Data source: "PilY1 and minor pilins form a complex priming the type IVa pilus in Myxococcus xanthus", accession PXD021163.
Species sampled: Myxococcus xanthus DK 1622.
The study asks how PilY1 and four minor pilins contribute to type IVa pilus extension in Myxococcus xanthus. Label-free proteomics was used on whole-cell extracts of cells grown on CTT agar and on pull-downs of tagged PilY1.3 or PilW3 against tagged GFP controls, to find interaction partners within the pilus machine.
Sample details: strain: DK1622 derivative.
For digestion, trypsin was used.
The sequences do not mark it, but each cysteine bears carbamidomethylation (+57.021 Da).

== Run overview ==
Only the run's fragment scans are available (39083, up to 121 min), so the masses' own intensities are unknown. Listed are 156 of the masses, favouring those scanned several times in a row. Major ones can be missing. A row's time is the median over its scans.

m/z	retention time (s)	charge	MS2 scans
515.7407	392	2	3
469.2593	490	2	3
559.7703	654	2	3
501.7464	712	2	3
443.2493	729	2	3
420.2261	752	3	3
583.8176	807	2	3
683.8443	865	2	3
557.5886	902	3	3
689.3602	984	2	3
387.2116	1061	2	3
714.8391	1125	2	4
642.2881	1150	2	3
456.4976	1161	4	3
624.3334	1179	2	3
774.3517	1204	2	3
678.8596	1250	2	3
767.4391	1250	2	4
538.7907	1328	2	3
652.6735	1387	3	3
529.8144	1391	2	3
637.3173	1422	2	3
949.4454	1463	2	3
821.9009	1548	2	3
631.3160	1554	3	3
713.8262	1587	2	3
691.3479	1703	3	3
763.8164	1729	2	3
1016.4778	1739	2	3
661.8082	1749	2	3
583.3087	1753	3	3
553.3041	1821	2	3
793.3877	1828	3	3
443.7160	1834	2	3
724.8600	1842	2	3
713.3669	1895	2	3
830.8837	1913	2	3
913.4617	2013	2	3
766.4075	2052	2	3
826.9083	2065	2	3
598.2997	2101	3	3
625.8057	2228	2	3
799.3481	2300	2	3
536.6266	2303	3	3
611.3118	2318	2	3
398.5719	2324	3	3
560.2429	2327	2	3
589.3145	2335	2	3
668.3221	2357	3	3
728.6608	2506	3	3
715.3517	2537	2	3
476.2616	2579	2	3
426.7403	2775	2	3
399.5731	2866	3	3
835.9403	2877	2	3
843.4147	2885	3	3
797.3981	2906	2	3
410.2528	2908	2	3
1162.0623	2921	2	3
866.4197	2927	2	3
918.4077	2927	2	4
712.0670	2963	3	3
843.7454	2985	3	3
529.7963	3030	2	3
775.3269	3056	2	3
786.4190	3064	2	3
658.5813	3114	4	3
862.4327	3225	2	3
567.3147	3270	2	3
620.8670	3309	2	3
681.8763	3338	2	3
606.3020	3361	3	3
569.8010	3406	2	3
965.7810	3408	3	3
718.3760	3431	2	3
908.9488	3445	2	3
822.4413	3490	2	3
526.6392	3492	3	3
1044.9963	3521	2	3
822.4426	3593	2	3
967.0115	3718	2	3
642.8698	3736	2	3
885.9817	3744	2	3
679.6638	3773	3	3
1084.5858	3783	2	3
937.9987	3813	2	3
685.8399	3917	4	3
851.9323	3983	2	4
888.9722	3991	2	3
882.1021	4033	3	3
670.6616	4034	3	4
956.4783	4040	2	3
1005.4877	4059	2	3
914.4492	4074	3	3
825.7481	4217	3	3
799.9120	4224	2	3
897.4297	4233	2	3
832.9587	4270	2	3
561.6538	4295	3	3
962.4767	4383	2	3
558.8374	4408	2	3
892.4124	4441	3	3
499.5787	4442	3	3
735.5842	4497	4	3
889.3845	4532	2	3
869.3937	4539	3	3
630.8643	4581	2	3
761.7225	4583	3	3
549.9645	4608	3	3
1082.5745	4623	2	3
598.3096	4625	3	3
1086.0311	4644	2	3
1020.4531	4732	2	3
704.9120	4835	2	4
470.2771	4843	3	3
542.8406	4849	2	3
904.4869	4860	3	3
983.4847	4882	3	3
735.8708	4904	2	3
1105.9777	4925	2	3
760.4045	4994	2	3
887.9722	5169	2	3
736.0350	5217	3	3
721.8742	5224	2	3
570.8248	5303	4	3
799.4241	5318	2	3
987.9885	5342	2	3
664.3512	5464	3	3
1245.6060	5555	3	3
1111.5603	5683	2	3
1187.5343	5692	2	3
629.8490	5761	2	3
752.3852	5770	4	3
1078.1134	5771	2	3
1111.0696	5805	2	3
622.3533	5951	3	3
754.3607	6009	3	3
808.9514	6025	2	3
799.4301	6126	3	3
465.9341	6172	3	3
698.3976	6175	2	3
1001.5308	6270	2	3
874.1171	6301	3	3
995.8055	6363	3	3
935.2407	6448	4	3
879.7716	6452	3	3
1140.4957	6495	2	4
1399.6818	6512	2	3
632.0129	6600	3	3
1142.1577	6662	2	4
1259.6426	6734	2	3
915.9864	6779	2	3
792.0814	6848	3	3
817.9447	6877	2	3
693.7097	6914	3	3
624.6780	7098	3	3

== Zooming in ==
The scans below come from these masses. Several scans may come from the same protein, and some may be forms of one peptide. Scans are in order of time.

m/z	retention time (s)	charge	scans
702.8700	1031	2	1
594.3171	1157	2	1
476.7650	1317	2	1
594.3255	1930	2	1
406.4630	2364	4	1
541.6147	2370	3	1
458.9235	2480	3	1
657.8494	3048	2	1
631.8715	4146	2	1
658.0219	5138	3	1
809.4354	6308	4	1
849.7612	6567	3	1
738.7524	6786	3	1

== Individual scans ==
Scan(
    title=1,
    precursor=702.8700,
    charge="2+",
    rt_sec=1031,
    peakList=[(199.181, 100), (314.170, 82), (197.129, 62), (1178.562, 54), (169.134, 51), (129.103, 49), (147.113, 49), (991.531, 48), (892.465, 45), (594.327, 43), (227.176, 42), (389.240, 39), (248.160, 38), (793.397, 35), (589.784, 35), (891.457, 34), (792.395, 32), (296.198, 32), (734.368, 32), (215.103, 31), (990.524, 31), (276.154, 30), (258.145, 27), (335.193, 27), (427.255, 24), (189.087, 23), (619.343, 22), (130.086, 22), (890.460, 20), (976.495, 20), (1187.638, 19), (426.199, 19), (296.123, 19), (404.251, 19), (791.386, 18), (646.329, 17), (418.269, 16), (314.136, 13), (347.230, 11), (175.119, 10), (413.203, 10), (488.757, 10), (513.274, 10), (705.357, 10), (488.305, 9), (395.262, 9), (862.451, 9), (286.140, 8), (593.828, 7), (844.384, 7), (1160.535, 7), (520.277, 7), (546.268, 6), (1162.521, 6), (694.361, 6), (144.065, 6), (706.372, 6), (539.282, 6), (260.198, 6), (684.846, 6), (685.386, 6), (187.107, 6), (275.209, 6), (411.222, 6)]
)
Top candidate: LLSDNKDGNLSTK
Estimated probability: 0.99
Assigned peaks:
ion	m/z
y1	147.113
y2	248.160
y3	335.193
y6	619.343
y7	734.368
y8	862.451
y9	976.495
y9++	488.757
y10++	546.268
y11	1178.562
y11++	589.784
y12++	646.329
b2	227.176
y1-H2O	129.103
y1-NH3	130.086
b3-H2O	296.198
b4-H2O	411.222
b8-H2O++	413.203
a2	199.181
precursor-NH3++	694.361

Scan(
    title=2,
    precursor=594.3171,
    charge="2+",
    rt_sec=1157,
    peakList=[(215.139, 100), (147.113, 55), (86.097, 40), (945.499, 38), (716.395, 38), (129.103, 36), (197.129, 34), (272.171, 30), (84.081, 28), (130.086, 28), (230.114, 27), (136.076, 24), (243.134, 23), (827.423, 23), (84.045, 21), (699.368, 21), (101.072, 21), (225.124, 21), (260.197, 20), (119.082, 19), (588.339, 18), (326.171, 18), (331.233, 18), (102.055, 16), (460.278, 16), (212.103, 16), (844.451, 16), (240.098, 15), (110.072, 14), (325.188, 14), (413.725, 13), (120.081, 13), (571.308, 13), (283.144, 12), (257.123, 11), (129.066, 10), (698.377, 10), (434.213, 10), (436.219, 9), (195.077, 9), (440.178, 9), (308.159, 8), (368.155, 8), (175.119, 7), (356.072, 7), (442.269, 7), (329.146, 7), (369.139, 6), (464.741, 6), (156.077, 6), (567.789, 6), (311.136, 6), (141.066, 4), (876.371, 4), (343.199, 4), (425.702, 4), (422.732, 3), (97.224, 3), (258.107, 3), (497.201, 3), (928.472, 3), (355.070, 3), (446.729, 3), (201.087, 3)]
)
Top candidate: ELTQQQEALK
Estimated probability: 0.99
Assigned peaks:
ion	m/z
y1	147.113
y2	260.197
y3	331.233
y4	460.278
y5	588.339
y6	716.395
y7	844.451
y7++	422.732
y8	945.499
b2	243.134
y1-H2O	129.103
y1-NH3	130.086
y4-H2O	442.269
y5-NH3	571.308
y6-H2O	698.377
y6-NH3	699.368
y7-NH3	827.423
y7-H2O++	413.725
y8-NH3	928.472
y8-NH3++	464.741
b2-H2O	225.124
b3-H2O	326.171
a1	102.055
a2	215.139
int EA	201.087
int TQ-H2O	212.103
int TQ	230.114
int QE-H2O	240.098
int QQ	257.123
int QE	258.107
int QEA-H2O	311.136
int LTQ-H2O	325.188
int QEA	329.146
int LTQ	343.199
imm E-H2O	84.045
imm K-NH3	84.081
imm L/I	86.097
imm Q	101.072

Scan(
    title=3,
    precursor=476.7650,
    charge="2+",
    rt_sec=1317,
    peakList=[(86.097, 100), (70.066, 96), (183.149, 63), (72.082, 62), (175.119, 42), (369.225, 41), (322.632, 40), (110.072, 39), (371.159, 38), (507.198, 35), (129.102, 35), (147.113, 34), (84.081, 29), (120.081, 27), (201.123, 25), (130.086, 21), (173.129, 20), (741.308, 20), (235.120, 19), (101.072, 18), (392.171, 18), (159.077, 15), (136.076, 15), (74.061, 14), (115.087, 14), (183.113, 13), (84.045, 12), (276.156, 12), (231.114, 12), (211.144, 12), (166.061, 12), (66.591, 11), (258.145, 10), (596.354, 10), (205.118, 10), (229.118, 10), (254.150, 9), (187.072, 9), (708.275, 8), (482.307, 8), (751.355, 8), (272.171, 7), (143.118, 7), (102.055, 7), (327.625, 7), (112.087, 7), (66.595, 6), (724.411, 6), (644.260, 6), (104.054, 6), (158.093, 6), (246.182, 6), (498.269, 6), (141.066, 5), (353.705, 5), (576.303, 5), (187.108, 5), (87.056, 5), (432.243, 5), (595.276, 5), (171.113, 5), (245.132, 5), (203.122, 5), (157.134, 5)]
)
Top candidate: LDQNLPPR
Estimated probability: 0.99
Assigned peaks:
ion	m/z
y1	175.119
y2	272.171
y3	369.225
y4	482.307
y5	596.354
y6	724.411
b2	229.118
y1-NH3	158.093
a2	201.123
imm P	70.066
imm Q-NH3	84.045
imm L/I	86.097
imm N	87.056
imm Q	101.072
imm R-NH3	112.087

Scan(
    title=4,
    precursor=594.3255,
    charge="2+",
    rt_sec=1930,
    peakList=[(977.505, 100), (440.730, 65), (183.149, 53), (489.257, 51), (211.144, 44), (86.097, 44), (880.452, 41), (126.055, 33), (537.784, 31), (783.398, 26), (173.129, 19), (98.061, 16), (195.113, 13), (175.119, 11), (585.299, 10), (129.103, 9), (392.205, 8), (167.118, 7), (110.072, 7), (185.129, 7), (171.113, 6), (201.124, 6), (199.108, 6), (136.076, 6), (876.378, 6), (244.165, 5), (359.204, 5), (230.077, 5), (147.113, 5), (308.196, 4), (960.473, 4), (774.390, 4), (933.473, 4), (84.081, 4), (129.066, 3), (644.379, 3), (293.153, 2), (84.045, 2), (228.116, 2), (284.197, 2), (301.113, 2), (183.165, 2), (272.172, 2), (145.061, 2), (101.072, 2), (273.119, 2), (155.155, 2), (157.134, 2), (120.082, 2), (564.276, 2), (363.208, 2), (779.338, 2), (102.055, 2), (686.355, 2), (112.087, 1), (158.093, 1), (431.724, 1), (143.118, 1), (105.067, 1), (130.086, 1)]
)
Top candidate: LPPPPTPESPR
Estimated probability: 0.99
Assigned peaks:
ion	m/z
y1	175.119
y2	272.172
y3	359.204
y5	585.299
y5++	293.153
y7	783.398
y7++	392.205
y8	880.452
y8++	440.730
y9	977.505
y9++	489.257
y10++	537.784
b2	211.144
b3	308.196
y1-NH3	158.093
y8-H2O++	431.724
y9-NH3	960.473
a2	183.149
int PP-CO	167.118
int PT-CO	171.113
int PP	195.113
int PT	199.108
imm E-H2O	84.045
imm L/I	86.097
imm E	102.055
imm R-NH3	112.087

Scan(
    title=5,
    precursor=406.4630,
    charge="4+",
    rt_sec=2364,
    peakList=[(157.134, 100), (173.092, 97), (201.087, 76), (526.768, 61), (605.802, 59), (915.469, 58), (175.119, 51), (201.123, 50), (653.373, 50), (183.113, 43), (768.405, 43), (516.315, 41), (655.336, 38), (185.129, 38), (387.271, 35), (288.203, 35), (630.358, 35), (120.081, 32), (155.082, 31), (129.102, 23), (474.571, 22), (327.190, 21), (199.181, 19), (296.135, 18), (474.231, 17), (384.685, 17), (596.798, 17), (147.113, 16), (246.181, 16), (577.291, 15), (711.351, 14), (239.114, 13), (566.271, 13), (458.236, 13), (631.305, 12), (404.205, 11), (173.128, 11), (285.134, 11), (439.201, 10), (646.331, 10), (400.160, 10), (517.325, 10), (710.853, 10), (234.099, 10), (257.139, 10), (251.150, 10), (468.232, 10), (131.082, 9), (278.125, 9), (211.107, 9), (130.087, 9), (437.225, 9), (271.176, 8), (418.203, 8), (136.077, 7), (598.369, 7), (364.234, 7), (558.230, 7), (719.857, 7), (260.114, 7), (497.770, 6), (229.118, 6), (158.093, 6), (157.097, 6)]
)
Top candidate: LAEVGTHFDHEVLR
Estimated probability: 0.99
Assigned peaks:
ion	m/z
y1	175.119
y2	288.203
y3	387.271
y4	516.315
y5	653.373
y5++	327.190
y6	768.405
y7	915.469
y7++	458.236
y8++	526.768
y9++	577.291
y10++	605.802
y10+++	404.205
y11++	655.336
y11+++	437.225
y12++	719.857
b2	185.129
y1-NH3	158.093
y2-NH3	271.176
y10-H2O++	596.798
y11-H2O++	646.331
y12-H2O++	710.853
y12-NH3++	711.351
a2	157.134
int VG-CO	129.102
int VG	157.097
int AE-CO	173.092
int AE	201.087
int EV-CO	201.123
int EV-H2O	211.107
int EV	229.118
int TH	239.114
int HF-CO	257.139
int GTH-H2O	278.125
int HF	285.134
int GTH	296.135
int HFD	400.160
imm F	120.081

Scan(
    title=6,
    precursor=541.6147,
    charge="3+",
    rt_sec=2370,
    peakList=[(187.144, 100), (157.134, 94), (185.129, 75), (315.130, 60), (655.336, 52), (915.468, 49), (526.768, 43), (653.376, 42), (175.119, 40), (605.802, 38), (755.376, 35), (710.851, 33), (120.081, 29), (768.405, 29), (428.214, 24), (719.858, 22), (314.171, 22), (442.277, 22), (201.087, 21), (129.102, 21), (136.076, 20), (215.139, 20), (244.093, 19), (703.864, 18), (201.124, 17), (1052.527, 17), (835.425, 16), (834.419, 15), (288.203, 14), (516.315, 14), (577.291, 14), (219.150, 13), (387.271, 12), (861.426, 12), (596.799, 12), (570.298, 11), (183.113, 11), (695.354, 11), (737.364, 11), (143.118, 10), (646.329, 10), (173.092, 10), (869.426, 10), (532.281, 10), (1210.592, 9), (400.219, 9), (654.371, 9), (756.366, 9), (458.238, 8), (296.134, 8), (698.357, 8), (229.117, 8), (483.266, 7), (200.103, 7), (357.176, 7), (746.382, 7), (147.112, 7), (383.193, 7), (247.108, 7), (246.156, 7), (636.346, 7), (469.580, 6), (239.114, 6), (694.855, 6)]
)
The same neutral mass as scan 5, in a different charge state and at about the same time. Shared peaks include scan 5's y6, y7, y7++, y8++, y9++, y10++, y11++ and y12++.
Top candidate: LAEVGTHFDHEVLR
Estimated probability: 0.99
Assigned peaks:
ion	m/z
y1	175.119
y2	288.203
y3	387.271
y4	516.315
y5	653.376
y6	768.405
y7	915.468
y7++	458.238
y8	1052.527
y8++	526.768
y9++	577.291
y10	1210.592
y10++	605.802
y11++	655.336
y12++	719.858
y13++	755.376
b2	185.129
b3	314.171
y5-NH3	636.346
y10-H2O++	596.799
y11-H2O++	646.329
y12-H2O++	710.851
a2	157.134
int AE-CO	173.092
int AE	201.087
int EV-CO	201.124
int EV	229.117
int TH	239.114
int GTH	296.134
int AEVG	357.176
imm F	120.081

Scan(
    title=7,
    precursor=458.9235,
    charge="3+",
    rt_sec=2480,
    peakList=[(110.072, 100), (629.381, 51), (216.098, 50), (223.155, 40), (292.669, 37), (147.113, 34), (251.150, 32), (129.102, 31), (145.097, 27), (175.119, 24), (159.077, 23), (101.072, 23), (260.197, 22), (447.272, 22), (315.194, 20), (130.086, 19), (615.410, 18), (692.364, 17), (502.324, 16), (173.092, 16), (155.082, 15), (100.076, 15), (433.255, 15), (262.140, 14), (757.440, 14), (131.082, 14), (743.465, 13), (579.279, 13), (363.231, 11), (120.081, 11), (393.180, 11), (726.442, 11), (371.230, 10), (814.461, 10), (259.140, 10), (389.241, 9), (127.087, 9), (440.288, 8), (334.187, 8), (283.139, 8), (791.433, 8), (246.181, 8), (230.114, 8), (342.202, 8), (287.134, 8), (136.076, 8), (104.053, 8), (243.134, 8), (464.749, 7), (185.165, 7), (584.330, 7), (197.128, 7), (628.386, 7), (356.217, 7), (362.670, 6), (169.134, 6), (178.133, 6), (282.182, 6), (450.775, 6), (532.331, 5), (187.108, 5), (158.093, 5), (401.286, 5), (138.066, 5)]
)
Top candidate: HIPVHVISVMDK
Estimated probability: 0.99
Assigned peaks:
ion	m/z
y1	147.113
y2	262.140
y3	393.180
y5	579.279
y6	692.364
y7	791.433
y8++	464.749
b2	251.150
b4	447.272
b5	584.330
b5++	292.669
b6++	342.202
y1-H2O	129.102
y1-NH3	130.086
b8-H2O++	433.255
a2	223.155
int PVH	334.187
imm M	104.053
imm H	110.072
Another precursor seems to contribute: ATQIIELK (2+, m/z 458.28): b2 173.092, y2 260.197, y3 389.241, y4 502.324, y5 615.410, y6 743.465

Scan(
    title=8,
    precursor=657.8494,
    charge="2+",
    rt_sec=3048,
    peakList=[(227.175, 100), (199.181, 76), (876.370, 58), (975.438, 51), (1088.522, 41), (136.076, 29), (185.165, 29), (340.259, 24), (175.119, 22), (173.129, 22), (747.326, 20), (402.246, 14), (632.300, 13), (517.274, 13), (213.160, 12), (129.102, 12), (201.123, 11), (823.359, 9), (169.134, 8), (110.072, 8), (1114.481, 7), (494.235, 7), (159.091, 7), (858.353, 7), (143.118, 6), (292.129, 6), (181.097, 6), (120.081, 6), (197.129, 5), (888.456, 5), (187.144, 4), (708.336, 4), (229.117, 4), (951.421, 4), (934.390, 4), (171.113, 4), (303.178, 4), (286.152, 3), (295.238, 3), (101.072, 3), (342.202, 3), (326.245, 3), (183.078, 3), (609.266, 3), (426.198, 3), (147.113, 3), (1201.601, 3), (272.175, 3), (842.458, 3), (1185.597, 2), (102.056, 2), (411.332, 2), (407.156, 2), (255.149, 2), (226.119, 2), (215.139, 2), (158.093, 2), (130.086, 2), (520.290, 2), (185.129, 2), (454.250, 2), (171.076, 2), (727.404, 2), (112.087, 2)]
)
Top candidate: LLLVEDDDVQR
Estimated probability: 0.99
Assigned peaks:
ion	m/z
y1	175.119
y2	303.178
y3	402.246
y4	517.274
y5	632.300
y6	747.326
y7	876.370
y8	975.438
y9	1088.522
y10	1201.601
b2	227.175
b3	340.259
y1-NH3	158.093
y2-NH3	286.152
y7-H2O	858.353
a2	199.181
int LV-CO	185.165
int VE-CO	201.123
int LV	213.160
int VE	229.117
int LLV	326.245
int LVE	342.202
imm Q	101.072
imm E	102.056
imm R-NH3	112.087

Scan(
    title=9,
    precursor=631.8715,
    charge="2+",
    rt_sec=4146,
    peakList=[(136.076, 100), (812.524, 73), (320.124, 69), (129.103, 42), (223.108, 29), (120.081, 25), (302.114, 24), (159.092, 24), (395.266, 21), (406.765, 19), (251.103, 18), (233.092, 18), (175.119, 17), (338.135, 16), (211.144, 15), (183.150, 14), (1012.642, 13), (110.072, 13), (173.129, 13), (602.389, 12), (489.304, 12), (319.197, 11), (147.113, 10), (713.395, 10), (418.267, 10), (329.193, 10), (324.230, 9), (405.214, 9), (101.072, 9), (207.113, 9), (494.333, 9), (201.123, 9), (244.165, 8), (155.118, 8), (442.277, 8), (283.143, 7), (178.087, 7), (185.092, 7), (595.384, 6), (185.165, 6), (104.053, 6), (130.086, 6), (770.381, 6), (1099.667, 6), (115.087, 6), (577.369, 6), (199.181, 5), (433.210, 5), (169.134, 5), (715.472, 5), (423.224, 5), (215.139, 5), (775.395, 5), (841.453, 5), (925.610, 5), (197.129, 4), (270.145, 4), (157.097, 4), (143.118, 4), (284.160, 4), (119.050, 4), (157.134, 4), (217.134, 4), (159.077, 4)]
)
Top candidate: YSSLPIIAVTAK
Estimated probability: 0.99
Assigned peaks:
ion	m/z
y1	147.113
y3	319.197
y4	418.267
y5	489.304
y6	602.389
y7	715.472
y8	812.524
y8++	406.765
y9	925.610
y10	1012.642
y11	1099.667
b2	251.103
b3	338.135
y1-H2O	129.103
y1-NH3	130.086
y2-NH3	201.123
b2-H2O	233.092
b3-H2O	320.124
b4-H2O	433.210
a2	223.108
int LP-CO	183.150
int LP	211.144
int LPI	324.230
int PIIA	395.266
int PIIAV	494.333
int PIIAVT	595.384
imm Y	136.076

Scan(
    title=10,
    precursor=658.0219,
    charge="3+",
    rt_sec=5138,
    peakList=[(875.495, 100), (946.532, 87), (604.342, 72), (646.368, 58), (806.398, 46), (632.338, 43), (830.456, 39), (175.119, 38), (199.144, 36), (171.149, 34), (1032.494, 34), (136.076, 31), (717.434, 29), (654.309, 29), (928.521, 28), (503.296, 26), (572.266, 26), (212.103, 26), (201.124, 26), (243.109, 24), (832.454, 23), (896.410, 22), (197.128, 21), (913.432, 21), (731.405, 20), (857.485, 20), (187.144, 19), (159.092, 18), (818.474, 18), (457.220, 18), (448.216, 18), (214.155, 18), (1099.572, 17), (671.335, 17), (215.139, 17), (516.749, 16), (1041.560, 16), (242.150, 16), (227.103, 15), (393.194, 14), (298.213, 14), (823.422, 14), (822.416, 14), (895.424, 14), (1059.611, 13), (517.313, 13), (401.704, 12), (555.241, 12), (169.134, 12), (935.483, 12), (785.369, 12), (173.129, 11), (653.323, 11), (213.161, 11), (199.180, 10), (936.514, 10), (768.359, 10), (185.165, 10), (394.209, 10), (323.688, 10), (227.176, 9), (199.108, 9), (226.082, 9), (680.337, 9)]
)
Top candidate: QLTDNVNQLAGTLTSQLR
Estimated probability: 0.99
Assigned peaks:
ion	m/z
y1	175.119
y4	503.296
y5	604.342
y7	818.474
y8	875.495
y9	946.532
y10	1059.611
b2	242.150
b5	572.266
b6	671.335
b8	913.432
y8-H2O	857.485
y9-H2O	928.521
b5-NH3	555.241
b6-H2O	653.323
b6-NH3	654.309
b7-NH3	768.359
b8-H2O	895.424
b8-NH3	896.410
a2	214.155
int LT-CO	187.144
int LT-H2O	197.128
int LT	215.139
int NQ	243.109
Another precursor seems to contribute: VVVLEWTNPECPFVQR (3+, m/z 658.34): b2 199.144, b3 298.213, y5 646.368, y6 806.398, y8 1032.494

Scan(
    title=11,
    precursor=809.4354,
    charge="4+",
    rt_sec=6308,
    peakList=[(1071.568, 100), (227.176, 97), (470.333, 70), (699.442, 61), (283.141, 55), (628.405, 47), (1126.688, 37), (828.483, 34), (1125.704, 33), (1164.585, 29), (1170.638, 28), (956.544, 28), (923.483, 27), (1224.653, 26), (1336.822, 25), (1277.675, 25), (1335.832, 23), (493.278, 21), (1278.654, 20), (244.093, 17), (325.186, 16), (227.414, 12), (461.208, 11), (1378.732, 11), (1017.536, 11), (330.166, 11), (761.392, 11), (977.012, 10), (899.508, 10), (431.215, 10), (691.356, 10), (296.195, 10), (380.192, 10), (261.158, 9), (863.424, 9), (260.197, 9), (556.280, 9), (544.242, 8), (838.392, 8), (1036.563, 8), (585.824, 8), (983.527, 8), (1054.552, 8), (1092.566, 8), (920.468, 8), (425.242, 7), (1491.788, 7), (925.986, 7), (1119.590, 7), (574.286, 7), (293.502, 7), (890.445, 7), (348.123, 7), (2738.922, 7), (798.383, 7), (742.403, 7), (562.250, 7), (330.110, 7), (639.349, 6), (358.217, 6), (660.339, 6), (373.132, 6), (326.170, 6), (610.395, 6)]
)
Top candidate: LIMSELTPLVSAHHGAFFLVDGAEAGTPLLK
Estimated probability: 0.90
Assigned peaks:
ion	m/z
y2	260.197
y4	470.333
y6	628.405
y7	699.442
y8	828.483
y10	956.544
y11	1071.568
y12	1170.638
y12++	585.824
b2	227.176
b3	358.217
b5	574.286
y6-H2O	610.395
y11-NH3	1054.552
y20-NH3++	1017.536
b5-H2O	556.280
int DGA	244.093
int FL	261.158
int MSE-H2O	330.110
int SEL	330.166
int MSE	348.123
int SELT	431.215
int IMSE	461.208

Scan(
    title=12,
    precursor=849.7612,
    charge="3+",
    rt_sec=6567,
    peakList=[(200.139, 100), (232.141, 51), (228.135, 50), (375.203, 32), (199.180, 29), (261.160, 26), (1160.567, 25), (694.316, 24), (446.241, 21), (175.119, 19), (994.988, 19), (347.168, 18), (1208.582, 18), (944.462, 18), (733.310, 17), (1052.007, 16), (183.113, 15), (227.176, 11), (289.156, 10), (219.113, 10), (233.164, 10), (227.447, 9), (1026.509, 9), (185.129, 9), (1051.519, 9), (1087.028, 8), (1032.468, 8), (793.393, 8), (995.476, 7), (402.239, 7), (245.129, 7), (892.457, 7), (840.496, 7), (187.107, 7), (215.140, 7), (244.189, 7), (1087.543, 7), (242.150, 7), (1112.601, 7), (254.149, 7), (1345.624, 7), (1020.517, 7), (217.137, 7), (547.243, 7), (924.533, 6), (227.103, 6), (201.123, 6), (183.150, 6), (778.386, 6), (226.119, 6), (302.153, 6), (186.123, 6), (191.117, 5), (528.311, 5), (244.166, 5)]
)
Top candidate: NIFALTSVLENHGMQVVFAEN(+0.98)GR
Estimated probability: 0.99
Assigned peaks:
ion	m/z
y1	175.119
y2	232.141
y3	347.168
y5	547.243
y6	694.316
y7	793.393
y8	892.457
y9	1020.517
y11	1208.582
y12	1345.624
y17++	944.462
y18++	994.988
y19++	1051.519
y20++	1087.028
y21++	1160.567
b2	228.135
b3	375.203
b4	446.241
a2	200.139
int AL	185.129
int SV	187.107
int FA-CO	191.117
int LT	215.140
int FA	219.113
int IF-CO	233.164
int IF	261.160

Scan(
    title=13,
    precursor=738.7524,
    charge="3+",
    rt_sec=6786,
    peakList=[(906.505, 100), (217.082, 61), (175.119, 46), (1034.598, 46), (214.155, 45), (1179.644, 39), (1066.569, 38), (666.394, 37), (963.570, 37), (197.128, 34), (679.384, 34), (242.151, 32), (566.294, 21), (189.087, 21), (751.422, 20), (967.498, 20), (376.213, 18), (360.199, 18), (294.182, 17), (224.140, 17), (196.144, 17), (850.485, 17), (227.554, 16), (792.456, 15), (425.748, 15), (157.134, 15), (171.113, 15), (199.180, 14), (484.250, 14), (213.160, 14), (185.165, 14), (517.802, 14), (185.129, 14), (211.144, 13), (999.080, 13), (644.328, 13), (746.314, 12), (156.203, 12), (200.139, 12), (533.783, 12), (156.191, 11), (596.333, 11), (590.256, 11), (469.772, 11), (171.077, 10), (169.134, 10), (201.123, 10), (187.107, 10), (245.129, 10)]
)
Top candidate: TDPQRLQQVLKNLLSNAFK picked at isotope +1
Estimated probability: 0.99
Assigned peaks:
ion	m/z
y2	294.182
y5	566.294
y6	679.384
y7	792.456
y8	906.505
y9	1034.598
y9++	517.802
y17++	999.080
y17+++	666.394
b2	217.082
b8	967.498
b8++	484.250
b9	1066.569
b9++	533.783
b10	1179.644
a2	189.087
int VL-CO	185.165
int LS	201.123
int VL	213.160
int LQ-CO	214.155
int LQ	242.151
int PQRLQQ	751.422

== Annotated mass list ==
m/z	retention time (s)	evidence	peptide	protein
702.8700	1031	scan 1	LLSDNKDGNLSTK	histidine kinase (Q1CXM1)
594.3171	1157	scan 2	ELTQQQEALK	histidine kinase (Q1CXM1)
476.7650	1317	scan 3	LDQNLPPR	histidine kinase (Q1CXM1)
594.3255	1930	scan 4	LPPPPTPESPR	histidine kinase (Q1CXM1)
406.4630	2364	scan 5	LAEVGTHFDHEVLR	histidine kinase (Q1CXM1)
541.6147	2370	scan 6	LAEVGTHFDHEVLR	histidine kinase (Q1CXM1)
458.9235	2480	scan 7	HIPVHVISVMDK	histidine kinase (Q1CXM1)
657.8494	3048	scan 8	LLLVEDDDVQR	histidine kinase (Q1CXM1)
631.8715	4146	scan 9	YSSLPIIAVTAK	histidine kinase (Q1CXM1)
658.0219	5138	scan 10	QLTDNVNQLAGTLTSQLR	histidine kinase (Q1CXM1)
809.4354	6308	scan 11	LIMSELTPLVSAHHGAFFLVDGAEAGTPLLK	histidine kinase (Q1CXM1)
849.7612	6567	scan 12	NIFALTSVLENHGMQVVFAEN(+0.98)GR	histidine kinase (Q1CXM1)
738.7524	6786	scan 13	TDPQRLQQVLKNLLSNAFK picked at isotope +1	histidine kinase (Q1CXM1)

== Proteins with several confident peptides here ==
- Scans 1, 2, 3, 4, 5, 6, 7, 8, 9, 10, 11, 12 and 13: 12 peptides of histidine kinase (MXAN_6735, Q1CXM1). These scans cover residues 1465-1482, 1558-1588, 1717-1726, 1798-1810, 1888-1906, 1919-1932, 2034-2044, 2162-2173, 2212-2222, 2333-2340, 2369-2391 and 2430-2441 of its 2478 residues.